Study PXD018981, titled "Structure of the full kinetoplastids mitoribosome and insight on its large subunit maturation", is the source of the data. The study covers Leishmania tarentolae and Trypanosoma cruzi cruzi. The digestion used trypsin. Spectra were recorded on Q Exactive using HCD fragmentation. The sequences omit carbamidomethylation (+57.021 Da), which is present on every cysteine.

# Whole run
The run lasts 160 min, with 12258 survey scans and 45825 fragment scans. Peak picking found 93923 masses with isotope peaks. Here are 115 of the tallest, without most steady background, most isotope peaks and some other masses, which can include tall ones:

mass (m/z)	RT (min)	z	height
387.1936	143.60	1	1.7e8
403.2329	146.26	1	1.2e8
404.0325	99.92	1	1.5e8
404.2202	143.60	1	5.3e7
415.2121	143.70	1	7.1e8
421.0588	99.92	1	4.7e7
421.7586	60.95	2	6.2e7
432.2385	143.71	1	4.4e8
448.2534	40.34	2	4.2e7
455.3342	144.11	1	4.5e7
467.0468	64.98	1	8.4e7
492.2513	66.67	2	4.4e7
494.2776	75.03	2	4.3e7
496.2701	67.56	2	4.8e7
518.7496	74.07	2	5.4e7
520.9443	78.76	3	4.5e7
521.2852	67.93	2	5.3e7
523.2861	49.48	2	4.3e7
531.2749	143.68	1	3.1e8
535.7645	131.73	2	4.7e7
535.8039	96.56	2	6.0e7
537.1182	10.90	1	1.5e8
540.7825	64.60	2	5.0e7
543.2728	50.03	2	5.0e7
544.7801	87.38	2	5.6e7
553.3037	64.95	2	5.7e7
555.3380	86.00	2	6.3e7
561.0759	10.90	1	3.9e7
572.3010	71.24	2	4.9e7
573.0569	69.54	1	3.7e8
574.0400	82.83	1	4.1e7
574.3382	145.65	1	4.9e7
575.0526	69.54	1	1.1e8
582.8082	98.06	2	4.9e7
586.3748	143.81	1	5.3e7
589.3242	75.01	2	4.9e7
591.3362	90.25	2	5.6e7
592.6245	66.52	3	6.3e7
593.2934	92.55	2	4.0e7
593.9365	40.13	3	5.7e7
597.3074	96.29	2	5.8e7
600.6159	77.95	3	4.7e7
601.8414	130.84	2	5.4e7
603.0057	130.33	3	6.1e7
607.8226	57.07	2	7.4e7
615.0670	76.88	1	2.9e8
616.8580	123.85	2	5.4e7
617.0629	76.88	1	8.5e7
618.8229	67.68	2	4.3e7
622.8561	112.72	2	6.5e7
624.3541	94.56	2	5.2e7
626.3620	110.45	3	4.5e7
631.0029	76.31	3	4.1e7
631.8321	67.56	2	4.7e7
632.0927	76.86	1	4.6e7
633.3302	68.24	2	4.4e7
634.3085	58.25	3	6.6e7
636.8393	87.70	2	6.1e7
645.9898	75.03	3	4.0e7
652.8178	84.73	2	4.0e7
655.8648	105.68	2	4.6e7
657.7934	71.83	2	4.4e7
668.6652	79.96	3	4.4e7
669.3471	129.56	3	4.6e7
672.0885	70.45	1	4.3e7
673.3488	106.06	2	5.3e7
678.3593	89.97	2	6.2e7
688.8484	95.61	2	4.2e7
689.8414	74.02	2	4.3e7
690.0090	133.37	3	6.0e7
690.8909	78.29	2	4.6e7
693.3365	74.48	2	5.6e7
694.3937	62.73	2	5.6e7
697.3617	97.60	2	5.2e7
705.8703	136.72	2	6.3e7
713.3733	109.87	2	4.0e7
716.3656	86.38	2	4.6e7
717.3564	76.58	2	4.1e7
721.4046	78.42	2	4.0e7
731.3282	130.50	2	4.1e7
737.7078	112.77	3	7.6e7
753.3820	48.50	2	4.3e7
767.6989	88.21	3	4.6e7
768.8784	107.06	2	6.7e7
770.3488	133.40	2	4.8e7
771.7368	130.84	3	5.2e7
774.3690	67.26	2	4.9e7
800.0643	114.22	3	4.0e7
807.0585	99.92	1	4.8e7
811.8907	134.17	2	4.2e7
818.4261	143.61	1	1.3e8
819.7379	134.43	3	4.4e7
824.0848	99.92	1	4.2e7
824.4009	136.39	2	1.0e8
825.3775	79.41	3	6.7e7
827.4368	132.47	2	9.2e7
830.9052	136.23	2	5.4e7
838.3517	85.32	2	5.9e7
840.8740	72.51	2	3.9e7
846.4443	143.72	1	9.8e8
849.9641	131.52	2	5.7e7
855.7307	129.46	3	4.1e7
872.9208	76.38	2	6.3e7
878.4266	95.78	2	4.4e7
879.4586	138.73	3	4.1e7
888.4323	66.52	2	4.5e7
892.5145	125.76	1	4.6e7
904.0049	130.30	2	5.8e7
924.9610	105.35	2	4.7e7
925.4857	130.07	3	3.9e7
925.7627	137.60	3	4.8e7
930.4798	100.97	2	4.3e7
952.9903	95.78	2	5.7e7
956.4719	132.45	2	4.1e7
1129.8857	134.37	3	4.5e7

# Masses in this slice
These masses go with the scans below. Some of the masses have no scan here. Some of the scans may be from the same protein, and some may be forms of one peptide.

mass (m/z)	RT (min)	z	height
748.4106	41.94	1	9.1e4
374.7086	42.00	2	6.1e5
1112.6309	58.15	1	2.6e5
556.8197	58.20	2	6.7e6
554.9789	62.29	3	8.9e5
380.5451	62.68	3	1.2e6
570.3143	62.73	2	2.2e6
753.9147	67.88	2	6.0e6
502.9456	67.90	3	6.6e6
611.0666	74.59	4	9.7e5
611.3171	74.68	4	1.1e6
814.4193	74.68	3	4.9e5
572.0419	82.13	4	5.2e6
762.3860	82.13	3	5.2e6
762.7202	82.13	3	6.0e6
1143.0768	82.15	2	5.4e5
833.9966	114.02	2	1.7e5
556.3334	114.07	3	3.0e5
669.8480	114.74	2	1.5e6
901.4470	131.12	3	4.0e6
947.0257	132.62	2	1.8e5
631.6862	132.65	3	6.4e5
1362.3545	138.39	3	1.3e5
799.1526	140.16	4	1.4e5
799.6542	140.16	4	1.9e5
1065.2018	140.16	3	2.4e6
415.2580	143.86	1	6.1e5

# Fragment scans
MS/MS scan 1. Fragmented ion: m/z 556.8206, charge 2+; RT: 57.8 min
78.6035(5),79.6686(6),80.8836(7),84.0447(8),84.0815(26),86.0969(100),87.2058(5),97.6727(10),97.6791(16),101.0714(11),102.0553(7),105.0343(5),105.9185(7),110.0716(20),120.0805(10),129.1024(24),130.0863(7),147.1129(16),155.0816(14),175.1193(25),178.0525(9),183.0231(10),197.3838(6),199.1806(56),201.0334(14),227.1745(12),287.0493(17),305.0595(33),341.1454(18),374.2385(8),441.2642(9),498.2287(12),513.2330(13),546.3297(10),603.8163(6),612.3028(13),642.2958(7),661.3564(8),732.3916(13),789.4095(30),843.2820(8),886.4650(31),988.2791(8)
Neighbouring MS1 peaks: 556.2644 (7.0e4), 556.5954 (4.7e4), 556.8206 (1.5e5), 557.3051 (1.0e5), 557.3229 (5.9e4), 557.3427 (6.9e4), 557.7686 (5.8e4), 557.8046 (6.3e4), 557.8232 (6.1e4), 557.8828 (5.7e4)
Fragment ions:
m/z 147.1129: y(1)
m/z 374.2385: y(3)
m/z 546.3297: y(5)
m/z 661.3564: y(6)
m/z 732.3916: y(7)
m/z 789.4095: y(8)
m/z 886.4650: y(9)
m/z 227.1745: b(2)
m/z 129.1024: y(1)-H2O
m/z 130.0863: y(1)-NH3
m/z 199.1806: a(2)
m/z 155.0816: internal-PG
m/z 341.1454: internal-PGAD
m/z 513.2330: internal-PGADTA
m/z 84.0447: immonium Q-NH3
m/z 84.0815: immonium K-NH3
m/z 86.0969: immonium L/I
m/z 101.0714: immonium Q
Sequences that fit:
1. LIPGADTAVQK	0.99
From: Uncharacterized protein (LtaPh_3543600, A0A640KT76)

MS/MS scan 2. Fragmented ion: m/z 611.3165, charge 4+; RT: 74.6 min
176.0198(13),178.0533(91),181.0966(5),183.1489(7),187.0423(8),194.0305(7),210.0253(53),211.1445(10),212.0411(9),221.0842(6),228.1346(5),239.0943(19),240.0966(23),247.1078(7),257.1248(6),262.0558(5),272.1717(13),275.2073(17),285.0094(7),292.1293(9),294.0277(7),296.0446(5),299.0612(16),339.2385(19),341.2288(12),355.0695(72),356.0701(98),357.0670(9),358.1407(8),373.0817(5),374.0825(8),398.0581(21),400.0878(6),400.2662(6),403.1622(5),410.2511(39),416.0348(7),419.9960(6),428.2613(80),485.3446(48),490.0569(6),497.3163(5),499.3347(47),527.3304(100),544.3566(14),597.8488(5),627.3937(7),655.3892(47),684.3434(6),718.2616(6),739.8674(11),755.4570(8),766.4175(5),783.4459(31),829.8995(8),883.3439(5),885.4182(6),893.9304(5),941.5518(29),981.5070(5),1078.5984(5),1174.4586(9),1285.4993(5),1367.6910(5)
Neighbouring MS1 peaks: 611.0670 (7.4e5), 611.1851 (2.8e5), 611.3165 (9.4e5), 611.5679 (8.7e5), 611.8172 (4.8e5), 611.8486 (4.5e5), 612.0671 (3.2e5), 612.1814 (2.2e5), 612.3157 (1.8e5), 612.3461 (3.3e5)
Fragment ions:
m/z 275.2073: y(2)
m/z 485.3446: y(4)
m/z 941.5518: y(8)
m/z 1078.5984: y(9)
m/z 1367.6910: y(11)
m/z 684.3434: y(11)²⁺
m/z 829.8995: y(13)²⁺
m/z 893.9304: y(14)²⁺
m/z 341.2288: b(3)
m/z 428.2613: b(4)
m/z 527.3304: b(5)
m/z 655.3892: b(6)
m/z 783.4459: b(7)
m/z 739.8674: y(12)-NH3²⁺
m/z 885.4182: y(14)-NH3²⁺
m/z 410.2511: b(4)-H2O
m/z 766.4175: b(7)-NH3
m/z 400.2662: a(4)
m/z 499.3347: a(5)
m/z 627.3937: a(6)
m/z 339.2385: internal-PLK
m/z 358.1407: internal-PEM
Sequences that fit:
1. RAISVQQYQCEHPEMVPLKK selected as M+1	0.99
From: Uncharacterized protein (LtaPh_3543600, A0A640KT76)

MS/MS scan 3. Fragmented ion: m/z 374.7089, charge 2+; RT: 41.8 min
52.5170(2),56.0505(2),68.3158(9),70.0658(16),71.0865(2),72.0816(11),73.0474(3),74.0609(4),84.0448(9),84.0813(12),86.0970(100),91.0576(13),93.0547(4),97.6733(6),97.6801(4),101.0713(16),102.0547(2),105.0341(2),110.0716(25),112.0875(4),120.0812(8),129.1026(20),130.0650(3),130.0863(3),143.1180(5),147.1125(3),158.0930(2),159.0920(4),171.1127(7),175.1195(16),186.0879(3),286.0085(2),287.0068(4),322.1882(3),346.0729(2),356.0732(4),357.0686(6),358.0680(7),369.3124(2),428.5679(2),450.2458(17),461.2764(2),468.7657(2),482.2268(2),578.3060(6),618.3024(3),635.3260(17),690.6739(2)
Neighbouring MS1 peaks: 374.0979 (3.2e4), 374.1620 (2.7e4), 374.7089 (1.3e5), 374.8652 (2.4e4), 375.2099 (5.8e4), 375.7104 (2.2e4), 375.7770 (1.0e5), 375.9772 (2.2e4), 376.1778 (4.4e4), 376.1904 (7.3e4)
Fragment ions:
m/z 175.1195: y(1)
m/z 322.1882: y(2)
m/z 450.2458: y(4)
m/z 578.3060: y(5)
m/z 635.3260: y(6)
m/z 171.1127: b(2)
m/z 158.0930: y(1)-NH3
m/z 618.3024: y(6)-NH3
m/z 143.1180: a(2)
m/z 186.0879: internal-GQ
m/z 84.0448: immonium Q-NH3
m/z 86.0970: immonium L/I
m/z 101.0713: immonium Q
m/z 112.0875: immonium R-NH3
m/z 120.0812: immonium F
Sequences that fit:
1. LGQGAFR	0.99
From: Uncharacterized protein (LtaPh_3543600, A0A640KT76)

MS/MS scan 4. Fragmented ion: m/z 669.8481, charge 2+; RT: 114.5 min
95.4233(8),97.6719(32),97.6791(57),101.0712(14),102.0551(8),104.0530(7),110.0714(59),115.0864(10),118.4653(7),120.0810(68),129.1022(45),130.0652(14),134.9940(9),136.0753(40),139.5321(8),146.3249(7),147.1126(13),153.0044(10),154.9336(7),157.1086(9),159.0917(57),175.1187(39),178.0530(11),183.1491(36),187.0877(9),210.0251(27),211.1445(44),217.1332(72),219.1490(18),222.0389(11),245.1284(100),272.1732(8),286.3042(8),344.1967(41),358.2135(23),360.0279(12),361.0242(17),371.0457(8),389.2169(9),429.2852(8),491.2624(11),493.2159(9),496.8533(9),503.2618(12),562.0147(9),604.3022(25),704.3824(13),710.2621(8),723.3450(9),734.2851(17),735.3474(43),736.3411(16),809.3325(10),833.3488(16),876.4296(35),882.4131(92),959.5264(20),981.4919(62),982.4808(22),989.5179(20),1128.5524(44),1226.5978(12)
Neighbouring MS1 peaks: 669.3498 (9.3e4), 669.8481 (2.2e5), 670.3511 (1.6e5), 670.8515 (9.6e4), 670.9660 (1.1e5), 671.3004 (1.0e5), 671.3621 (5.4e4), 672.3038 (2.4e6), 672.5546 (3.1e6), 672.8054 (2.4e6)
Fragment ions:
m/z 147.1126: y(1)
m/z 389.2169: y(4)
m/z 503.2618: y(5)
m/z 604.3022: y(6)
m/z 735.3474: y(7)
m/z 882.4131: y(8)
m/z 981.4919: y(9)
m/z 1128.5524: y(10)
m/z 211.1445: b(2)
m/z 358.2135: b(3)
m/z 129.1022: y(1)-H2O
m/z 183.1491: a(2)
m/z 344.1967: internal-PFV
m/z 101.0712: immonium Q
m/z 104.0530: immonium M
m/z 120.0810: immonium F
Sequences that fit:
1. IPFVFMTNGGQK	0.99
From: Uncharacterized protein (LtaPh_3543600, A0A640KT76)

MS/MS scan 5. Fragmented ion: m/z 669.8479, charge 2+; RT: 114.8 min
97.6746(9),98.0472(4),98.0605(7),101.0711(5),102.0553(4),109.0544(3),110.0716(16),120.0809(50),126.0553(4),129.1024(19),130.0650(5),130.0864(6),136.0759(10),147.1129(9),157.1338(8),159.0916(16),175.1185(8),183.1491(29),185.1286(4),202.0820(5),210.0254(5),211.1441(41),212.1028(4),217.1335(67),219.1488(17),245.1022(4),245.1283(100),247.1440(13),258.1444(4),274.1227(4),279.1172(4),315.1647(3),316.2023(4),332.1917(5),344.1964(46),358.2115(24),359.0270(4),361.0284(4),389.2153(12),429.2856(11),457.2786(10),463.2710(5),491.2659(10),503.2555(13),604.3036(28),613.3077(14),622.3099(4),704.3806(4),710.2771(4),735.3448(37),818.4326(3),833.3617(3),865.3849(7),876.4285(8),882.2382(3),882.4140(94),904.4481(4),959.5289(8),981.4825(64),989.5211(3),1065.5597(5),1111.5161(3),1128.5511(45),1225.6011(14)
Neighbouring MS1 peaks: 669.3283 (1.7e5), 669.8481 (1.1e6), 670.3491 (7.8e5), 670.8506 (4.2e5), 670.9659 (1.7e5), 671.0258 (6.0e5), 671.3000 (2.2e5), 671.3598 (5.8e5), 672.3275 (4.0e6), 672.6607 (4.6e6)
The same precursor as scan 4 and at about the same time. Recurring here: scan 4's y(1), y(4), y(5), y(6), y(7), y(8), y(9) and y(10).
Fragment ions:
m/z 147.1129: y(1)
m/z 332.1917: y(3)
m/z 389.2153: y(4)
m/z 503.2555: y(5)
m/z 604.3036: y(6)
m/z 735.3448: y(7)
m/z 882.4140: y(8)
m/z 981.4825: y(9)
m/z 1128.5511: y(10)
m/z 1225.6011: y(11)
m/z 613.3077: y(11)²⁺
m/z 211.1441: b(2)
m/z 358.2115: b(3)
m/z 457.2786: b(4)
m/z 129.1024: y(1)-H2O
m/z 130.0864: y(1)-NH3
m/z 258.1444: y(2)-NH3
m/z 315.1647: y(3)-NH3
m/z 865.3849: y(8)-NH3
m/z 1111.5161: y(10)-NH3
m/z 818.4326: b(7)-H2O
m/z 183.1491: a(2)
m/z 429.2856: a(4)
m/z 217.1335: internal-PF-CO
m/z 219.1488: internal-FV-CO
m/z 245.1283: internal-PF
m/z 247.1440: internal-FV
m/z 279.1172: internal-FM
m/z 344.1964: internal-PFV
m/z 491.2659: internal-PFVF
m/z 622.3099: internal-PFVFM
m/z 101.0711: immonium Q
m/z 120.0809: immonium F
Sequences that fit:
1. IPFVFMTNGGQK	0.99
From: Uncharacterized protein (LtaPh_3543600, A0A640KT76)

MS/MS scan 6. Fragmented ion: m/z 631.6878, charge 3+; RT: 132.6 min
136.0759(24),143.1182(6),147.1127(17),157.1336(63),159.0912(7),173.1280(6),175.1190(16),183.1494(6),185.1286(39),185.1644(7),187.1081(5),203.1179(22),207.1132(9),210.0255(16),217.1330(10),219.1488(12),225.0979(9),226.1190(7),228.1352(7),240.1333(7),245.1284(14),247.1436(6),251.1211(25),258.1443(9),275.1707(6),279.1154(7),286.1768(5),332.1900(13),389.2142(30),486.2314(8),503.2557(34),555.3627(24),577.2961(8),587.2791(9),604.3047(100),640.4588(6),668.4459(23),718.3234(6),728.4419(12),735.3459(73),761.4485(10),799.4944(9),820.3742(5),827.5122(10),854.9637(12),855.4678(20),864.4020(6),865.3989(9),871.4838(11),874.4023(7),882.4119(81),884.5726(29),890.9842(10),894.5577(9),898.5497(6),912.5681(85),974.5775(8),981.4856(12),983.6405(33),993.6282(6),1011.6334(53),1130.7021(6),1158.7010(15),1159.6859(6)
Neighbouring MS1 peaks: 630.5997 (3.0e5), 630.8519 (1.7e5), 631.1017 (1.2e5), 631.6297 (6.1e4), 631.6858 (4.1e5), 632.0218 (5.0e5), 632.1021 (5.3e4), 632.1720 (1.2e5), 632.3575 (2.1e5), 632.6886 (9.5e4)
Against scan 4, this peptide measures about 554.36 Da heavier. The peaks in common include scan 4's y(1), y(4), y(5), y(6), y(7), y(8) and y(9). Moved by the same mass: that scan's b(3) to 912.5681 (b(8) here).
Fragment ions:
m/z 147.1127: y(1)
m/z 275.1707: y(2)
m/z 332.1900: y(3)
m/z 389.2142: y(4)
m/z 503.2557: y(5)
m/z 604.3047: y(6)
m/z 735.3459: y(7)
m/z 882.4119: y(8)
m/z 981.4856: y(9)
m/z 854.9637: y(15)²⁺
m/z 185.1286: b(2)
m/z 286.1768: b(3)
m/z 555.3627: b(5)
m/z 668.4459: b(6)
m/z 912.5681: b(8)
m/z 1011.6334: b(9)
m/z 1158.7010: b(10)
m/z 258.1443: y(2)-NH3
m/z 486.2314: y(5)-NH3
m/z 587.2791: y(6)-NH3
m/z 718.3234: y(7)-NH3
m/z 864.4020: y(8)-H2O
m/z 894.5577: b(8)-H2O
m/z 993.6282: b(9)-H2O
m/z 157.1336: a(2)
m/z 884.5726: a(8)
m/z 983.6405: a(9)
m/z 1130.7021: a(10)
m/z 217.1330: internal-PF-CO
m/z 219.1488: internal-FV-CO
m/z 245.1284: internal-PF
m/z 247.1436: internal-FV
m/z 251.1211: internal-FM-CO
m/z 279.1154: internal-FM
m/z 855.4678: y(15)²⁺ iso1
Sequences that fit:
1. LATLRIPFVFMTNGGQK	0.99
From: Uncharacterized protein (LtaPh_3543600, A0A640KT76)

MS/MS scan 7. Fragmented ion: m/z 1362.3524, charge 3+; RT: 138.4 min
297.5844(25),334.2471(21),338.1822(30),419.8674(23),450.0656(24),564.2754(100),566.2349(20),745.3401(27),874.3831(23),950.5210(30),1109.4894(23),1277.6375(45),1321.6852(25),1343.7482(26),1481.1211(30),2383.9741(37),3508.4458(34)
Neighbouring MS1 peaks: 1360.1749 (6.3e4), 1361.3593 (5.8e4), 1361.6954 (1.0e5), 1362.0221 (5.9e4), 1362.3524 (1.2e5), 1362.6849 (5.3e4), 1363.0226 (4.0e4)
Fragment ions:
m/z 338.1822: y(2)
m/z 564.2754: y(4)
m/z 1277.6375: y(10)
m/z 745.3401: b(7)
m/z 874.3831: b(8)
Sequences that fit:
1. SEAEKAEELSGLLGCPISANQVLLAHSPMCLLVPEYR selected as M+3	0.45
2. SEAEKAEELSGLLGCPISAN[+0.9840]QVLLAHSPMCLLVPEYR selected as M+2	0.10
3. none of these	0.45
From: Uncharacterized protein (LtaPh_3543600, A0A640KT76), if the peptide is right

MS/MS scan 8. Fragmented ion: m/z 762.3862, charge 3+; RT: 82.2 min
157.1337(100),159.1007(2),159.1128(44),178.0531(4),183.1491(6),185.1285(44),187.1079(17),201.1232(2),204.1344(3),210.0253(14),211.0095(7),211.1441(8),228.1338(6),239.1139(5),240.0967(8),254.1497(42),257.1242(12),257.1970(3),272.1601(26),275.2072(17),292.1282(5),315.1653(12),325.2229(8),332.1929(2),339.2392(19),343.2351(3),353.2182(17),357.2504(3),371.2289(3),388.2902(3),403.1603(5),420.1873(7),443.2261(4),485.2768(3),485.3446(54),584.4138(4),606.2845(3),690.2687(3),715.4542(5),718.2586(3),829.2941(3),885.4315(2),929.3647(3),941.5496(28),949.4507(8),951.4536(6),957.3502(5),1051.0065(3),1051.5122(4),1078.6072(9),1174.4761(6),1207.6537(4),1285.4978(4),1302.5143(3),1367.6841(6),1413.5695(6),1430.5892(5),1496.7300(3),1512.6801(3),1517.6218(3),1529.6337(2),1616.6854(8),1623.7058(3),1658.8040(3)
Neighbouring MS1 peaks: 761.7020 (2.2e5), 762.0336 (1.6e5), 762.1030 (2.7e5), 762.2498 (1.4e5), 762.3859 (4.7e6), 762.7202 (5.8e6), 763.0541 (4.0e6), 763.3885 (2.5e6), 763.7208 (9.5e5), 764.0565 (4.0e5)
Fragment ions:
m/z 275.2072: y(2)
m/z 388.2902: y(3)
m/z 485.3446: y(4)
m/z 584.4138: y(5)
m/z 715.4542: y(6)
m/z 941.5496: y(8)
m/z 1078.6072: y(9)
m/z 1207.6537: y(10)
m/z 1367.6841: y(11)
m/z 1658.8040: y(13)
m/z 1051.0065: y(17)²⁺
m/z 185.1285: b(2)
m/z 272.1601: b(3)
m/z 371.2289: b(4)
m/z 257.1970: y(2)-H2O
m/z 254.1497: b(3)-H2O
m/z 353.2182: b(4)-H2O
m/z 157.1337: a(2)
m/z 343.2351: a(4)
m/z 159.1128: internal-SV-CO
m/z 183.1491: internal-PL-CO
m/z 187.1079: internal-SV
m/z 201.1232: internal-IS
m/z 211.1441: internal-PL
m/z 228.1338: internal-VQ
m/z 257.1242: internal-QQ
m/z 292.1282: internal-QY
m/z 315.1653: internal-SVQ
m/z 339.2392: internal-PLK
m/z 420.1873: internal-QQY
m/z 443.2261: internal-SVQQ
m/z 1051.5122: y(17)²⁺ iso1
Sequences that fit:
1. AISVQQYQCEHPEMVPLKK	0.99
From: Uncharacterized protein (LtaPh_3543600, A0A640KT76)

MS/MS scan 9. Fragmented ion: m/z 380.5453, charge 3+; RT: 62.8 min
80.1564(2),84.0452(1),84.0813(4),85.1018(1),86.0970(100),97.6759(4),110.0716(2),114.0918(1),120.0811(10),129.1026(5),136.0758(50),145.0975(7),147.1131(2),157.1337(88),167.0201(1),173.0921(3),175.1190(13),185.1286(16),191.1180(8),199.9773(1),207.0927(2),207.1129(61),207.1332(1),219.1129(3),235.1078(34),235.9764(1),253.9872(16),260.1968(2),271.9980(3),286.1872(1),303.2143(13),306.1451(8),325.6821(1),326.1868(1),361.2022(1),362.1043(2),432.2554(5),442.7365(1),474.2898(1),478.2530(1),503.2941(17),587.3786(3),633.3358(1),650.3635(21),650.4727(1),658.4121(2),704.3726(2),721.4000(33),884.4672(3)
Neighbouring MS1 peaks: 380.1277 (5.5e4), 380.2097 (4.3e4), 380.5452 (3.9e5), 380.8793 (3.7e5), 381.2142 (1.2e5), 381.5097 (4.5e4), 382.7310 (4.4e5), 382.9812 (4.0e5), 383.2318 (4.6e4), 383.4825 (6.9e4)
Fragment ions:
m/z 175.1190: y(1)
m/z 303.2143: y(2)
m/z 432.2554: y(3)
m/z 503.2941: y(4)
m/z 650.3635: y(5)
m/z 325.6821: y(5)²⁺
m/z 721.4000: y(6)
m/z 361.2022: y(6)²⁺
m/z 884.4672: y(7)
m/z 442.7365: y(7)²⁺
m/z 478.2530: y(8)²⁺
m/z 185.1286: b(2)
m/z 286.1872: y(2)-NH3
m/z 633.3358: y(5)-NH3
m/z 704.3726: y(6)-NH3
m/z 157.1337: a(2)
m/z 191.1180: internal-AF-CO
m/z 207.1129: internal-AY-CO
m/z 219.1129: internal-AF
m/z 235.1078: internal-AY
m/z 306.1451: internal-AYA
m/z 84.0452: immonium E-H2O
m/z 84.0813: immonium K-NH3
m/z 86.0970: immonium L/I
m/z 120.0811: immonium F
m/z 136.0758: immonium Y
Sequences that fit:
1. AIAYAFAEKR	0.99
From: Uncharacterized protein (LtaPh_3543600, A0A640KT76)

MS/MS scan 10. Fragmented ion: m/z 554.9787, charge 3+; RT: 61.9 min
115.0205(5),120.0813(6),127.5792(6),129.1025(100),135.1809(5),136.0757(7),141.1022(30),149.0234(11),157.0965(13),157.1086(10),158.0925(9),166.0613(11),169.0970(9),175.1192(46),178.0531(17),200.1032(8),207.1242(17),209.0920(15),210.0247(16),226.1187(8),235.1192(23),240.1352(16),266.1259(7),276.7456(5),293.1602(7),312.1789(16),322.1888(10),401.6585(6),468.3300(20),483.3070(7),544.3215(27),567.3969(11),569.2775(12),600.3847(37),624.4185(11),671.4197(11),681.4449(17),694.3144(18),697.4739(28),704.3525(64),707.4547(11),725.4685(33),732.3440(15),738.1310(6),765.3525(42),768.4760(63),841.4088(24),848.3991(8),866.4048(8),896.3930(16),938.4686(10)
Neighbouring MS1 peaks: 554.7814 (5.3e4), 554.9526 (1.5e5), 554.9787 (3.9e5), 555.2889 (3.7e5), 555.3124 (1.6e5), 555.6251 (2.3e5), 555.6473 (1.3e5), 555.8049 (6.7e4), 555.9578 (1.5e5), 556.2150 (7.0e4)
Fragment ions:
m/z 175.1192: y(1)
m/z 544.3215: y(5)
m/z 704.3525: y(6)
m/z 841.4088: y(7)
m/z 938.4686: y(8)
m/z 468.3300: b(4)
m/z 567.3969: b(5)
m/z 624.4185: b(6)
m/z 725.4685: b(7)
m/z 157.1086: y(1)-H2O
m/z 158.0925: y(1)-NH3
m/z 707.4547: b(7)-H2O
m/z 697.4739: a(7)
Sequences that fit:
1. RVLVVGTPHCANIAR	0.99
From: Uncharacterized protein (LtaPh_3543600, A0A640KT76)

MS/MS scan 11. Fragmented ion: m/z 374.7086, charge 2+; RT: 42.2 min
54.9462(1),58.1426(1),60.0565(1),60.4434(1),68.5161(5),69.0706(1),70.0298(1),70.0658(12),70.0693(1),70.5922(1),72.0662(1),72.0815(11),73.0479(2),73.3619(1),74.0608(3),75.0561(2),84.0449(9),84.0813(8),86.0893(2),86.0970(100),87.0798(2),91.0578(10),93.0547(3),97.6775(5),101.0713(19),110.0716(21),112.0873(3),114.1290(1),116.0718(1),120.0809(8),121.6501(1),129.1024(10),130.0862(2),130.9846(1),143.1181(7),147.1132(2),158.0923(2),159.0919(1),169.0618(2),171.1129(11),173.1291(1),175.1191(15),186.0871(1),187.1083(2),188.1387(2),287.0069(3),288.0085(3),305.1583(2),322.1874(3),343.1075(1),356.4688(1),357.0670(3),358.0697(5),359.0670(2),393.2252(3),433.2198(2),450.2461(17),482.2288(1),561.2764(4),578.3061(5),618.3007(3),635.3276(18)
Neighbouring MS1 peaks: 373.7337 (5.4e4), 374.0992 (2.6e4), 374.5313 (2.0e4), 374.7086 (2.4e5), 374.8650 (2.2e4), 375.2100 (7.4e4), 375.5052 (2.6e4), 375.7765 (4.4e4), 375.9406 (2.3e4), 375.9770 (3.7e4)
The same precursor as scan 3 and at about the same time. Shared peaks include that scan's b(2), y(1), y(2), y(4), y(5) and y(6).
Fragment ions:
m/z 175.1191: y(1)
m/z 322.1874: y(2)
m/z 393.2252: y(3)
m/z 450.2461: y(4)
m/z 578.3061: y(5)
m/z 635.3276: y(6)
m/z 171.1129: b(2)
m/z 158.0923: y(1)-NH3
m/z 305.1583: y(2)-NH3
m/z 433.2198: y(4)-NH3
m/z 561.2764: y(5)-NH3
m/z 618.3007: y(6)-NH3
m/z 143.1181: a(2)
m/z 186.0871: internal-GQ
m/z 84.0449: immonium Q-NH3
m/z 86.0970: immonium L/I
m/z 101.0713: immonium Q
m/z 112.0873: immonium R-NH3
m/z 120.0809: immonium F
Sequences that fit:
1. LGQGAFR	0.99
From: Uncharacterized protein (LtaPh_3543600, A0A640KT76)

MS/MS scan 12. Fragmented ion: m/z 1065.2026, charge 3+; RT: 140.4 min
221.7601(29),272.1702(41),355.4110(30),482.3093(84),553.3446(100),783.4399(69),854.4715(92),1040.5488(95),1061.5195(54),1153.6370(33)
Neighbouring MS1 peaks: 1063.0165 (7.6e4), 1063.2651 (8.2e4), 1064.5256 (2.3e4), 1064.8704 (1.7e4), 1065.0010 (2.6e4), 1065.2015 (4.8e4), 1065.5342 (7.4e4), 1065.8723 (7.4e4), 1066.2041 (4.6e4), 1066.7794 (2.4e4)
Fragment ions:
m/z 272.1702: y(2)
m/z 482.3093: y(4)
m/z 553.3446: y(5)
m/z 783.4399: y(7)
m/z 854.4715: y(8)
m/z 1040.5488: y(9)
m/z 1153.6370: y(10)
m/z 1061.5195: b(11)
Sequences that fit:
1. VGPYVSGAQTTPYFSAADDLLWATEAPLPR	0.90
From: Uncharacterized protein (LtaPh_3543600, A0A640KT76)

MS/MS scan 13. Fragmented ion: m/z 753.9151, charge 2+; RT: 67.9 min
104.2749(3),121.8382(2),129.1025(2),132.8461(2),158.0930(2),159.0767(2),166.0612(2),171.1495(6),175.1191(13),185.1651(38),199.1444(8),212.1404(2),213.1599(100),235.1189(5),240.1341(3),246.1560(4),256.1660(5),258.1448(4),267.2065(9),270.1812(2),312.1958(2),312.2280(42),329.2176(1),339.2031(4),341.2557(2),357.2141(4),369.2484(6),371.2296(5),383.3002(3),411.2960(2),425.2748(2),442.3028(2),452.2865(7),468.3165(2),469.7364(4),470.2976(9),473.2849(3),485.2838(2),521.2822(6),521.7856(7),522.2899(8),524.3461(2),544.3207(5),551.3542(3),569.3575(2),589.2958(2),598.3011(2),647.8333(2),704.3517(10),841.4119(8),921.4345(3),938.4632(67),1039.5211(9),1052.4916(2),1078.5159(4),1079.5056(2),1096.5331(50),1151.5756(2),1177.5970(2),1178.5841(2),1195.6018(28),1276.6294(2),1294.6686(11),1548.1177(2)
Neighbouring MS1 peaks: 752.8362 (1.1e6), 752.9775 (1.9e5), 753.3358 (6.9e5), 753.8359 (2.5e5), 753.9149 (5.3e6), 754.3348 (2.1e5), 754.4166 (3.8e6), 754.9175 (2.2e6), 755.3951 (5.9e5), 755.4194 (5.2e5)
Relative to scan 10, this peptide measures about 156.10 Da lighter. The peaks in common include scan 10's y(1), y(5), y(6), y(7) and y(8). Moved by the same mass: scan 10's b(4) to 312.2280 (b(3) here), b(5) to 411.2960 (b(4) here), b(6) to 468.3165 (b(5) here).
Fragment ions:
m/z 175.1191: y(1)
m/z 246.1560: y(2)
m/z 473.2849: y(4)
m/z 544.3207: y(5)
m/z 704.3517: y(6)
m/z 841.4119: y(7)
m/z 938.4632: y(8)
m/z 469.7364: y(8)²⁺
m/z 1096.5331: y(10)
m/z 1195.6018: y(11)
m/z 598.3011: y(11)²⁺
m/z 1294.6686: y(12)
m/z 647.8333: y(12)²⁺
m/z 213.1599: b(2)
m/z 312.2280: b(3)
m/z 411.2960: b(4)
m/z 468.3165: b(5)
m/z 158.0930: y(1)-NH3
m/z 921.4345: y(8)-NH3
m/z 1078.5159: y(10)-H2O
m/z 1079.5056: y(10)-NH3
m/z 1177.5970: y(11)-H2O
m/z 1178.5841: y(11)-NH3
m/z 589.2958: y(11)-H2O²⁺
m/z 551.3542: b(6)-H2O
m/z 185.1651: a(2)
m/z 383.3002: a(4)
m/z 159.0767: internal-GT
m/z 171.1495: internal-VV-CO
m/z 199.1444: internal-VV
m/z 235.1189: internal-PH
m/z 240.1341: internal-VGT-H2O
m/z 256.1660: internal-VVG
m/z 258.1448: internal-VGT
m/z 357.2141: internal-VVGT
m/z 369.2484: internal-LVVG
Sequences that fit:
1. VLVVGTPHCANIAR	0.99
From: Uncharacterized protein (LtaPh_3543600, A0A640KT76)

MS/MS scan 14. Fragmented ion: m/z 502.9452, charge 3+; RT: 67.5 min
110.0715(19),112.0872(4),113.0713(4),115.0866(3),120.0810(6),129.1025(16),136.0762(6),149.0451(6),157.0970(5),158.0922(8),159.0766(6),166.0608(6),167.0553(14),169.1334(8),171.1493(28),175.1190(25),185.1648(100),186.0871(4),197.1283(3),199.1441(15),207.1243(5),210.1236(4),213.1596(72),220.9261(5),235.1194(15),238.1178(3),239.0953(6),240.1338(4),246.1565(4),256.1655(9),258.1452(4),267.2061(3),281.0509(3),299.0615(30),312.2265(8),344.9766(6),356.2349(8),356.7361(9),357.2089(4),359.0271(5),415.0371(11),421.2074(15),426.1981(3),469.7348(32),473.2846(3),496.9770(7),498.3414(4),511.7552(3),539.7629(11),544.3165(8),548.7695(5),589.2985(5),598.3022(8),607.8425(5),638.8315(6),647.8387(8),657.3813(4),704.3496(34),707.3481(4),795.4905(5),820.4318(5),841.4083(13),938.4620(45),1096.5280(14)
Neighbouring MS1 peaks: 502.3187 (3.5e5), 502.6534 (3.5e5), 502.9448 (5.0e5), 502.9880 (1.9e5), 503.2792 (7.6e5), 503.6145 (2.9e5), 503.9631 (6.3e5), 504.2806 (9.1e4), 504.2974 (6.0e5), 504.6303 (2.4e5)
The same neutral mass as scan 13, in a different charge state and at about the same time. The peaks in common include that scan's y(5), y(6), y(7), y(8), y(8)²⁺, y(10), y(11)²⁺ and y(12)²⁺.
Fragment ions:
m/z 175.1190: y(1)
m/z 246.1565: y(2)
m/z 473.2846: y(4)
m/z 544.3165: y(5)
m/z 704.3496: y(6)
m/z 841.4083: y(7)
m/z 421.2074: y(7)²⁺
m/z 938.4620: y(8)
m/z 469.7348: y(8)²⁺
m/z 1096.5280: y(10)
m/z 548.7695: y(10)²⁺
m/z 598.3022: y(11)²⁺
m/z 647.8387: y(12)²⁺
m/z 213.1596: b(2)
m/z 312.2265: b(3)
m/z 158.0922: y(1)-NH3
m/z 539.7629: y(10)-H2O²⁺
m/z 589.2985: y(11)-H2O²⁺
m/z 638.8315: y(12)-H2O²⁺
m/z 185.1648: a(2)
m/z 129.1025: internal-VG-CO
m/z 157.0970: internal-VG
m/z 159.0766: internal-GT
m/z 171.1493: internal-VV-CO
m/z 186.0871: internal-AN
m/z 199.1441: internal-VV
m/z 207.1243: internal-PH-CO
m/z 235.1194: internal-PH
m/z 240.1338: internal-VGT-H2O
m/z 256.1655: internal-VVG
m/z 258.1452: internal-VGT
m/z 110.0715: immonium H
m/z 112.0872: immonium R-NH3
Sequences that fit:
1. VLVVGTPHCANIAR	0.99
From: Uncharacterized protein (LtaPh_3543600, A0A640KT76)

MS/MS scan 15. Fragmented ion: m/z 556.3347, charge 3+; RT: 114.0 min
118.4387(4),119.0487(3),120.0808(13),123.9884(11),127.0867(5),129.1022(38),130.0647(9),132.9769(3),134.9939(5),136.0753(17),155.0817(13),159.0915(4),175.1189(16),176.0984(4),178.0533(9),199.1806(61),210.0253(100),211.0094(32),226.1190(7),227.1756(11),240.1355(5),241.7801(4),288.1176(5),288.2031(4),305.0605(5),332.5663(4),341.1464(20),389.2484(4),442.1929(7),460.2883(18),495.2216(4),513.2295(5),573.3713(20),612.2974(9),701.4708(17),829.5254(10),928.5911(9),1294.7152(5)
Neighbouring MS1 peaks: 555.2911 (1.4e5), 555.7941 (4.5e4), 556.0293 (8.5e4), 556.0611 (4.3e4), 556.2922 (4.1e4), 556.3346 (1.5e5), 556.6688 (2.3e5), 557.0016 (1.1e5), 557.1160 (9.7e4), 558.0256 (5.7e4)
Compared with scan 1, this peptide measures about 554.36 Da heavier. Recurring here: scan 1's b(2). Shifted by that mass: scan 1's y(1) to 701.4708 (y(6) here), y(3) to 928.5911 (y(8) here).
Fragment ions:
m/z 175.1189: y(1)
m/z 288.2031: y(2)
m/z 389.2484: y(3)
m/z 460.2883: y(4)
m/z 573.3713: y(5)
m/z 701.4708: y(6)
m/z 829.5254: y(7)
m/z 928.5911: y(8)
m/z 227.1756: b(2)
m/z 199.1806: a(2)
m/z 226.1190: internal-PGA
m/z 288.1176: internal-ADT
m/z 341.1464: internal-PGAD
m/z 442.1929: internal-PGADT
m/z 513.2295: internal-PGADTA
Sequences that fit:
1. LIPGADTAVQKLATLR	0.99
From: Uncharacterized protein (LtaPh_3543600, A0A640KT76)

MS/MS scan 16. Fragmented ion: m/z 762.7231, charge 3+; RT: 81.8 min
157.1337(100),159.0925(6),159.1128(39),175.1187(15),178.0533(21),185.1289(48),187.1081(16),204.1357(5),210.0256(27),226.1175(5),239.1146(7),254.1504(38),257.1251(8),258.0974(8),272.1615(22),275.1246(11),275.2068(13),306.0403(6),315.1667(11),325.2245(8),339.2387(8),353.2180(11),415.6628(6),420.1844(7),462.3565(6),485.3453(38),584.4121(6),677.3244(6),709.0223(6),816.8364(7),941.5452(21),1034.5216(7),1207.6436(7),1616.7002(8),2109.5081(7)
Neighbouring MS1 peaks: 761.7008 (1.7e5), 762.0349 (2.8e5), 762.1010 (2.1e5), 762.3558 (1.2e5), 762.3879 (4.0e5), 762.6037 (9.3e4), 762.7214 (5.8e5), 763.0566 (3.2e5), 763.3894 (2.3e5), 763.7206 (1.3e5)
Fragment ions:
m/z 275.2068: y(2)
m/z 485.3453: y(4)
m/z 584.4121: y(5)
m/z 941.5452: y(8)
m/z 1207.6436: y(10)
m/z 185.1289: b(2)
m/z 272.1615: b(3)
m/z 254.1504: b(3)-H2O
m/z 353.2180: b(4)-H2O
m/z 157.1337: a(2)
m/z 159.1128: internal-SV-CO
m/z 187.1081: internal-SV
m/z 257.1251: internal-QQ
m/z 315.1667: internal-SVQ
m/z 339.2387: internal-PLK
m/z 420.1844: internal-QQY
Sequences that fit:
1. AISVQQYQCEHPEMVPLKK selected as M+1	0.90
From: Uncharacterized protein (LtaPh_3543600, A0A640KT76)

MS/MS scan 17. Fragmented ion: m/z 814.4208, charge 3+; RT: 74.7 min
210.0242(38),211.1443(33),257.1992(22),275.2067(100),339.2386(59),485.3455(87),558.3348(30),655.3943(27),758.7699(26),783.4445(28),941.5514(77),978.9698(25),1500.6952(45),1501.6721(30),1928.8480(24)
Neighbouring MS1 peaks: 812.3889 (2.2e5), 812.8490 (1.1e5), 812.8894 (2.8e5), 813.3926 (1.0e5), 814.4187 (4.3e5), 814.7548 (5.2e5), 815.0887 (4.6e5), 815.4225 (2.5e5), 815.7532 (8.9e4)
Against scan 8, the neutral mass is about 156.10 Da heavier. Shared peaks include that scan's y(2), y(4) and y(8).
Fragment ions:
m/z 275.2067: y(2)
m/z 485.3455: y(4)
m/z 941.5514: y(8)
m/z 655.3943: b(6)
m/z 783.4445: b(7)
m/z 1500.6952: b(12)
m/z 978.9698: b(16)²⁺
m/z 257.1992: y(2)-H2O
m/z 211.1443: internal-PL
m/z 339.2386: internal-PLK
Sequences that fit:
1. RAISVQQYQCEHPEMVPLKK	0.90
From: Uncharacterized protein (LtaPh_3543600, A0A640KT76)

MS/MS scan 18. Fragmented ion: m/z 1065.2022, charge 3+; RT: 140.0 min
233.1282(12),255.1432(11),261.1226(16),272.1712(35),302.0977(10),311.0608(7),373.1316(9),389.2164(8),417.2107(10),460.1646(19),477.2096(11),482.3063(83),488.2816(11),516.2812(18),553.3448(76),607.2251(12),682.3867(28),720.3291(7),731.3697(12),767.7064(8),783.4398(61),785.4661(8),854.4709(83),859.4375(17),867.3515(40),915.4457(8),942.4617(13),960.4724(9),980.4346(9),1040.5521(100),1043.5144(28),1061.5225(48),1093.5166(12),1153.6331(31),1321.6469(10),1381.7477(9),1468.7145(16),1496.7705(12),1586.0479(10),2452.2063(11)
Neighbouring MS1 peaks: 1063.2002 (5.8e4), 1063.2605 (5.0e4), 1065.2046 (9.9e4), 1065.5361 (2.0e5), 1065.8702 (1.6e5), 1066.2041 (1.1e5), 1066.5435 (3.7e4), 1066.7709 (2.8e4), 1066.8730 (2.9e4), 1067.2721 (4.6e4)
Same precursor as scan 12 and at about the same time. The peaks in common include that scan's b(11), y(2), y(4), y(5), y(7), y(8), y(9) and y(10).
Fragment ions:
m/z 272.1712: y(2)
m/z 482.3063: y(4)
m/z 553.3448: y(5)
m/z 682.3867: y(6)
m/z 783.4398: y(7)
m/z 854.4709: y(8)
m/z 1040.5521: y(9)
m/z 1153.6331: y(10)
m/z 1381.7477: y(12)
m/z 1496.7705: y(13)
m/z 417.2107: b(4)
m/z 516.2812: b(5)
m/z 731.3697: b(8)
m/z 859.4375: b(9)
m/z 960.4724: b(10)
m/z 1061.5225: b(11)
m/z 1321.6469: b(13)
m/z 1468.7145: b(14)
m/z 255.1432: y(2)-NH3
m/z 942.4617: b(10)-H2O
m/z 1043.5144: b(11)-H2O
m/z 389.2164: a(4)
m/z 233.1282: internal-PY-CO
m/z 261.1226: internal-PY
m/z 302.0977: internal-ADD
m/z 373.1316: internal-AADD
Sequences that fit:
1. VGPYVSGAQTTPYFSAADDLLWATEAPLPR	0.99
From: Uncharacterized protein (LtaPh_3543600, A0A640KT76)

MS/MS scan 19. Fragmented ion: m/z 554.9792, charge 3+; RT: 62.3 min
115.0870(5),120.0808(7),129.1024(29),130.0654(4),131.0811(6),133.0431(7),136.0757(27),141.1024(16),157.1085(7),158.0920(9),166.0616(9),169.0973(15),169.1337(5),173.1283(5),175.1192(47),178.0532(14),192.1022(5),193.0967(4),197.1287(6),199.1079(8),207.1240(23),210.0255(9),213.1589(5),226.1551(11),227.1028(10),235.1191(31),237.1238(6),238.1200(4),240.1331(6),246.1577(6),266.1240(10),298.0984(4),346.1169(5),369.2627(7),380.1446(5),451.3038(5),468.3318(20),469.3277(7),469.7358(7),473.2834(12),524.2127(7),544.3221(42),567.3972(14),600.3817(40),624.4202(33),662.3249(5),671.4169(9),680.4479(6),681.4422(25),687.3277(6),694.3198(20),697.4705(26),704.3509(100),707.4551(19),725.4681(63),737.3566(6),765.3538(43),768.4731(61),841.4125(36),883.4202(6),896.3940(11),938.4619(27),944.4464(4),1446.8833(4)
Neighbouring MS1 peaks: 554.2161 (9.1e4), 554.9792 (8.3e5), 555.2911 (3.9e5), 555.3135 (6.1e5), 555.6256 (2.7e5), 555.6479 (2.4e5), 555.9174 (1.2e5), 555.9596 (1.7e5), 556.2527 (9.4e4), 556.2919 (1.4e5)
Same precursor as scan 10 and at about the same time. The peaks in common include that scan's b(5), b(6), b(7), y(1), y(5), y(6), y(7) and y(8).
Fragment ions:
m/z 175.1192: y(1)
m/z 246.1577: y(2)
m/z 473.2834: y(4)
m/z 544.3221: y(5)
m/z 704.3509: y(6)
m/z 841.4125: y(7)
m/z 938.4619: y(8)
m/z 469.7358: y(8)²⁺
m/z 369.2627: b(3)
m/z 468.3318: b(4)
m/z 567.3972: b(5)
m/z 624.4202: b(6)
m/z 725.4681: b(7)
m/z 157.1085: y(1)-H2O
m/z 158.0920: y(1)-NH3
m/z 687.3277: y(6)-NH3
m/z 120.0808: b(2)-NH3²⁺
m/z 451.3038: b(4)-NH3
m/z 226.1551: b(4)-NH3²⁺
m/z 707.4551: b(7)-H2O
m/z 697.4705: a(7)
m/z 199.1079: internal-TP
m/z 207.1240: internal-PH-CO
m/z 213.1589: internal-VL
m/z 235.1191: internal-PH
m/z 298.0984: internal-HC
m/z 346.1169: internal-CAN
m/z 133.0431: immonium C(cam)
Sequences that fit:
1. RVLVVGTPHCANIAR	0.99
From: Uncharacterized protein (LtaPh_3543600, A0A640KT76)

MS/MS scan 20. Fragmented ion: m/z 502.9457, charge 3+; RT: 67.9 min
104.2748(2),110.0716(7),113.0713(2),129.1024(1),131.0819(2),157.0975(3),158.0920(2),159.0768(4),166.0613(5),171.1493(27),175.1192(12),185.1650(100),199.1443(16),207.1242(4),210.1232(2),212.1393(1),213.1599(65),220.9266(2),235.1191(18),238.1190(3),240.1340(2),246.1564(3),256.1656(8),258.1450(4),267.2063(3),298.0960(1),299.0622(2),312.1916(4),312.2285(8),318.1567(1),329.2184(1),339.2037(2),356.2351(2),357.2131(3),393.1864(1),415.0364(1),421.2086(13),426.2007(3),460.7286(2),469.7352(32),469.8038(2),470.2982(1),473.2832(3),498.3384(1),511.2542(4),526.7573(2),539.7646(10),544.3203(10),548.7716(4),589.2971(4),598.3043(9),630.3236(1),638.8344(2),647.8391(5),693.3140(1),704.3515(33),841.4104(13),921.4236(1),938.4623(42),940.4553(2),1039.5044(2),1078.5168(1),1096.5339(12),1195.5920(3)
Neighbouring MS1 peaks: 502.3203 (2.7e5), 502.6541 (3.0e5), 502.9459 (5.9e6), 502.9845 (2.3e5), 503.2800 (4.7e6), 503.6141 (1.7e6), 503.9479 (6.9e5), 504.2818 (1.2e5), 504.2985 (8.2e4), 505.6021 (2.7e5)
The same neutral mass as scan 13, at another charge and at about the same time. The peaks in common include that scan's y(6), y(7), y(8), y(8)²⁺, y(10), y(11), y(11)²⁺ and y(12)²⁺.
Fragment ions:
m/z 175.1192: y(1)
m/z 246.1564: y(2)
m/z 473.2832: y(4)
m/z 544.3203: y(5)
m/z 704.3515: y(6)
m/z 841.4104: y(7)
m/z 421.2086: y(7)²⁺
m/z 938.4623: y(8)
m/z 469.7352: y(8)²⁺
m/z 1039.5044: y(9)
m/z 1096.5339: y(10)
m/z 548.7716: y(10)²⁺
m/z 1195.5920: y(11)
m/z 598.3043: y(11)²⁺
m/z 647.8391: y(12)²⁺
m/z 213.1599: b(2)
m/z 312.2285: b(3)
m/z 158.0920: y(1)-NH3
m/z 511.2542: y(9)-H2O²⁺
m/z 1078.5168: y(10)-H2O
m/z 539.7646: y(10)-H2O²⁺
m/z 589.2971: y(11)-H2O²⁺
m/z 638.8344: y(12)-H2O²⁺
m/z 185.1650: a(2)
m/z 129.1024: internal-VG-CO
m/z 131.0819: internal-GT-CO
m/z 157.0975: internal-VG
m/z 159.0768: internal-GT
m/z 171.1493: internal-VV-CO
m/z 199.1443: internal-VV
m/z 207.1242: internal-PH-CO
m/z 235.1191: internal-PH
m/z 240.1340: internal-VGT-H2O
m/z 256.1656: internal-VVG
m/z 258.1450: internal-VGT
m/z 298.0960: internal-HC
m/z 357.2131: internal-VVGT
m/z 393.1864: internal-GTPH
m/z 693.3140: internal-PHCANI
m/z 110.0716: immonium H
Sequences that fit:
1. VLVVGTPHCANIAR	0.99
From: Uncharacterized protein (LtaPh_3543600, A0A640KT76)

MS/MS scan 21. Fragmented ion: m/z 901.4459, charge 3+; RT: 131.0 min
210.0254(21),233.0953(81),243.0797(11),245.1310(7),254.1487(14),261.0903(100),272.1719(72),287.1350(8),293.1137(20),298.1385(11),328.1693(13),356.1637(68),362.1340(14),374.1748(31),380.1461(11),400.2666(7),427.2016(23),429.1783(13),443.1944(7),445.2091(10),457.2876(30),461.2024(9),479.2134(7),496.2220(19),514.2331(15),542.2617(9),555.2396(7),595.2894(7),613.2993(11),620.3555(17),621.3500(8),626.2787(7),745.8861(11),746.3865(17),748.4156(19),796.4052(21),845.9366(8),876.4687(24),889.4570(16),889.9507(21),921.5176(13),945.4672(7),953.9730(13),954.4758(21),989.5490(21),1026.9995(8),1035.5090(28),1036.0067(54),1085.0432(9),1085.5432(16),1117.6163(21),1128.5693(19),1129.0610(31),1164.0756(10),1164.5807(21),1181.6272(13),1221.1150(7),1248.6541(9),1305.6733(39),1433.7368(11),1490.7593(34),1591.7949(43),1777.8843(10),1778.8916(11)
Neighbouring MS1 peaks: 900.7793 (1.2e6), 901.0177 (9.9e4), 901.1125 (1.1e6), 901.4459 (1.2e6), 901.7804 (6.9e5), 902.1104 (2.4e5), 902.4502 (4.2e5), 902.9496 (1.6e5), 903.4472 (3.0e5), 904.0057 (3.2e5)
Fragment ions:
m/z 272.1719: y(2)
m/z 400.2666: y(3)
m/z 457.2876: y(4)
m/z 620.3555: y(5)
m/z 748.4156: y(6)
m/z 876.4687: y(7)
m/z 989.5490: y(8)
m/z 1117.6163: y(9)
m/z 1248.6541: y(10)
m/z 1305.6733: y(11)
m/z 1433.7368: y(12)
m/z 1490.7593: y(13)
m/z 745.8861: y(13)²⁺
m/z 1591.7949: y(14)
m/z 796.4052: y(14)²⁺
m/z 845.9366: y(15)²⁺
m/z 1777.8843: y(16)
m/z 889.4570: y(16)²⁺
m/z 953.9730: y(17)²⁺
m/z 1035.5090: y(18)²⁺
m/z 1085.0432: y(19)²⁺
m/z 1128.5693: y(20)²⁺
m/z 1164.0756: y(21)²⁺
m/z 261.0903: b(2)
m/z 374.1748: b(3)
m/z 445.2091: b(4)
m/z 945.4672: y(17)-NH3²⁺
m/z 1026.9995: y(18)-NH3²⁺
m/z 243.0797: b(2)-H2O
m/z 356.1637: b(3)-H2O
m/z 427.2016: b(4)-H2O
m/z 514.2331: b(5)-H2O
m/z 613.2993: b(6)-H2O
m/z 233.0953: a(2)
m/z 245.1310: internal-ML
m/z 287.1350: internal-TGQ
m/z 293.1137: internal-YE
m/z 362.1340: internal-YES-H2O
m/z 380.1461: internal-YES
m/z 479.2134: internal-SVYE
m/z 746.3865: y(13)²⁺ iso1
m/z 889.9507: y(16)²⁺ iso1
m/z 954.4758: y(17)²⁺ iso1
m/z 1036.0067: y(18)²⁺ iso1
m/z 1085.5432: y(19)²⁺ iso1
m/z 1129.0610: y(20)²⁺ iso1
m/z 1164.5807: y(21)²⁺ iso1
m/z 1778.8916: y(16) iso1
Sequences that fit:
1. EMLASVYESVTGQGMQLQQYGKPR selected as M+2	0.99
From: Uncharacterized protein (LtaPh_3543600, A0A640KT76)

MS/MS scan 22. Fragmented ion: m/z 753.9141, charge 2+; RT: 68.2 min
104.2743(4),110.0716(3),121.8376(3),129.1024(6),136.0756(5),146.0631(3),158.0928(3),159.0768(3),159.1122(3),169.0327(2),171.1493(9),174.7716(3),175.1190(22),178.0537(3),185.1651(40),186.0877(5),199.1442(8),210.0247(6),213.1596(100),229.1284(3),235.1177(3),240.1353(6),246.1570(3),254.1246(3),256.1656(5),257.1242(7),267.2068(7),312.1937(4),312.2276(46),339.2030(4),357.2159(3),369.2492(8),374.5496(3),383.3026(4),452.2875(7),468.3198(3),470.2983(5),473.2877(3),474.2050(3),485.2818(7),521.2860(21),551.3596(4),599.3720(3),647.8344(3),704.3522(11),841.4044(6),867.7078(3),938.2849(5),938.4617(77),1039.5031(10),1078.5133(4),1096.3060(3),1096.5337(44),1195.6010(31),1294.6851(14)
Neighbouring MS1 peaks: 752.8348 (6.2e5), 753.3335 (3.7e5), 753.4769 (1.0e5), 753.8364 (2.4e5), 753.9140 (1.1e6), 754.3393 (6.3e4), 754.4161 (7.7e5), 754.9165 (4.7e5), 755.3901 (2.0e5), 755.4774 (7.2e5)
Same neutral mass as scan 14, at another charge. The peaks in common include that scan's y(1), y(2), y(4), y(6), y(7), y(8), y(10) and y(12)²⁺.
Fragment ions:
m/z 175.1190: y(1)
m/z 246.1570: y(2)
m/z 473.2877: y(4)
m/z 704.3522: y(6)
m/z 841.4044: y(7)
m/z 938.4617: y(8)
m/z 1039.5031: y(9)
m/z 1096.5337: y(10)
m/z 1195.6010: y(11)
m/z 1294.6851: y(12)
m/z 647.8344: y(12)²⁺
m/z 213.1596: b(2)
m/z 312.2276: b(3)
m/z 468.3198: b(5)
m/z 158.0928: y(1)-NH3
m/z 229.1284: y(2)-NH3
m/z 1078.5133: y(10)-H2O
m/z 551.3596: b(6)-H2O
m/z 185.1651: a(2)
m/z 159.0768: internal-GT
m/z 171.1493: internal-VV-CO
m/z 186.0877: internal-AN
m/z 199.1442: internal-VV
m/z 235.1177: internal-PH
m/z 256.1656: internal-VVG
m/z 357.2159: internal-VVGT
m/z 369.2492: internal-LVVG
m/z 110.0716: immonium H
Sequences that fit:
1. VLVVGTPHCANIAR	0.99
From: Uncharacterized protein (LtaPh_3543600, A0A640KT76)

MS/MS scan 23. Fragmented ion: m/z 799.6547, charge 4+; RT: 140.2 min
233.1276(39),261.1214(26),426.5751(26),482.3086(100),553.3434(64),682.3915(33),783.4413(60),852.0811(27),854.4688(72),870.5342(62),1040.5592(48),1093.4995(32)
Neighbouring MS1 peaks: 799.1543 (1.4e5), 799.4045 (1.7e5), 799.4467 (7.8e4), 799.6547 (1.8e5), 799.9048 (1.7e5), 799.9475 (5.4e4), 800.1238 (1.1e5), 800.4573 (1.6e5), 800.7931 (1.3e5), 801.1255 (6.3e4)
Fragment ions:
m/z 482.3086: y(4)
m/z 553.3434: y(5)
m/z 682.3915: y(6)
m/z 783.4413: y(7)
m/z 854.4688: y(8)
m/z 1040.5592: y(9)
Sequences that fit:
1. VGPYVSGAQTTPYFSAADDLLWATEAPLPR selected as M+2	0.60
2. none of these	0.40
From: Uncharacterized protein (LtaPh_3543600, A0A640KT76), if the peptide is right

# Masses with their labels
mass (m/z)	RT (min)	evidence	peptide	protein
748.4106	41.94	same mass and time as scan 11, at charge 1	LGQGAFR	Uncharacterized protein (A0A640KT76)
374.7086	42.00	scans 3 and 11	LGQGAFR	Uncharacterized protein (A0A640KT76)
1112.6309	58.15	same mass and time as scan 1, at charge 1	LIPGADTAVQK	Uncharacterized protein (A0A640KT76)
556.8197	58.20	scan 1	LIPGADTAVQK	Uncharacterized protein (A0A640KT76)
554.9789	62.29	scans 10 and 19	RVLVVGTPHCANIAR	Uncharacterized protein (A0A640KT76)
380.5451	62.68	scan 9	AIAYAFAEKR	Uncharacterized protein (A0A640KT76)
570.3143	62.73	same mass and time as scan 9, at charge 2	AIAYAFAEKR	Uncharacterized protein (A0A640KT76)
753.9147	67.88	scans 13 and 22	VLVVGTPHCANIAR	Uncharacterized protein (A0A640KT76)
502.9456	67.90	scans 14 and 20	VLVVGTPHCANIAR	Uncharacterized protein (A0A640KT76)
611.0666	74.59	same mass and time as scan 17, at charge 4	RAISVQQYQCEHPEMVPLKK	Uncharacterized protein (A0A640KT76)
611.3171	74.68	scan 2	RAISVQQYQCEHPEMVPLKK selected as M+1	Uncharacterized protein (A0A640KT76)
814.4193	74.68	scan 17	RAISVQQYQCEHPEMVPLKK	Uncharacterized protein (A0A640KT76)
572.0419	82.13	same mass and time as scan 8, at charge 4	AISVQQYQCEHPEMVPLKK	Uncharacterized protein (A0A640KT76)
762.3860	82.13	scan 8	AISVQQYQCEHPEMVPLKK	Uncharacterized protein (A0A640KT76)
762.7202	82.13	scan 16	AISVQQYQCEHPEMVPLKK selected as M+1	Uncharacterized protein (A0A640KT76)
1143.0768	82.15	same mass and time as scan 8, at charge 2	AISVQQYQCEHPEMVPLKK	Uncharacterized protein (A0A640KT76)
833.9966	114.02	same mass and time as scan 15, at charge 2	LIPGADTAVQKLATLR	Uncharacterized protein (A0A640KT76)
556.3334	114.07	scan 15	LIPGADTAVQKLATLR	Uncharacterized protein (A0A640KT76)
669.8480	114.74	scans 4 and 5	IPFVFMTNGGQK	Uncharacterized protein (A0A640KT76)
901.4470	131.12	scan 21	EMLASVYESVTGQGMQLQQYGKPR selected as M+2	Uncharacterized protein (A0A640KT76)
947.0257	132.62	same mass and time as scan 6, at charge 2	LATLRIPFVFMTNGGQK	Uncharacterized protein (A0A640KT76)
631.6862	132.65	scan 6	LATLRIPFVFMTNGGQK	Uncharacterized protein (A0A640KT76)
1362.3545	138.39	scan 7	SEAEKAEELSGLLGCPISANQVLLAHSPMCLLVPEYR selected as M+3 (only a guess)	Uncharacterized protein (A0A640KT76), if the peptide is right
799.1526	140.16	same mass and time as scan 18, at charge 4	VGPYVSGAQTTPYFSAADDLLWATEAPLPR	Uncharacterized protein (A0A640KT76)
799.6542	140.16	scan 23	VGPYVSGAQTTPYFSAADDLLWATEAPLPR selected as M+2 (uncertain)	Uncharacterized protein (A0A640KT76), if the peptide is right
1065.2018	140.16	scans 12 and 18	VGPYVSGAQTTPYFSAADDLLWATEAPLPR	Uncharacterized protein (A0A640KT76)
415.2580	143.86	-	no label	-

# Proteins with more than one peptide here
- Scans 1, 2, 3, 4, 5, 6, 8, 9, 10, 11, 12, 13, 14, 15, 16, 17, 18, 19, 20, 21 and 22: 12 peptides of Uncharacterized protein (LtaPh_3543600, A0A640KT76). These scans cover residues 204-231, 271-285, 291-310 and 357-427 of its 549 residues. Scans 7 and 23 may belong here too.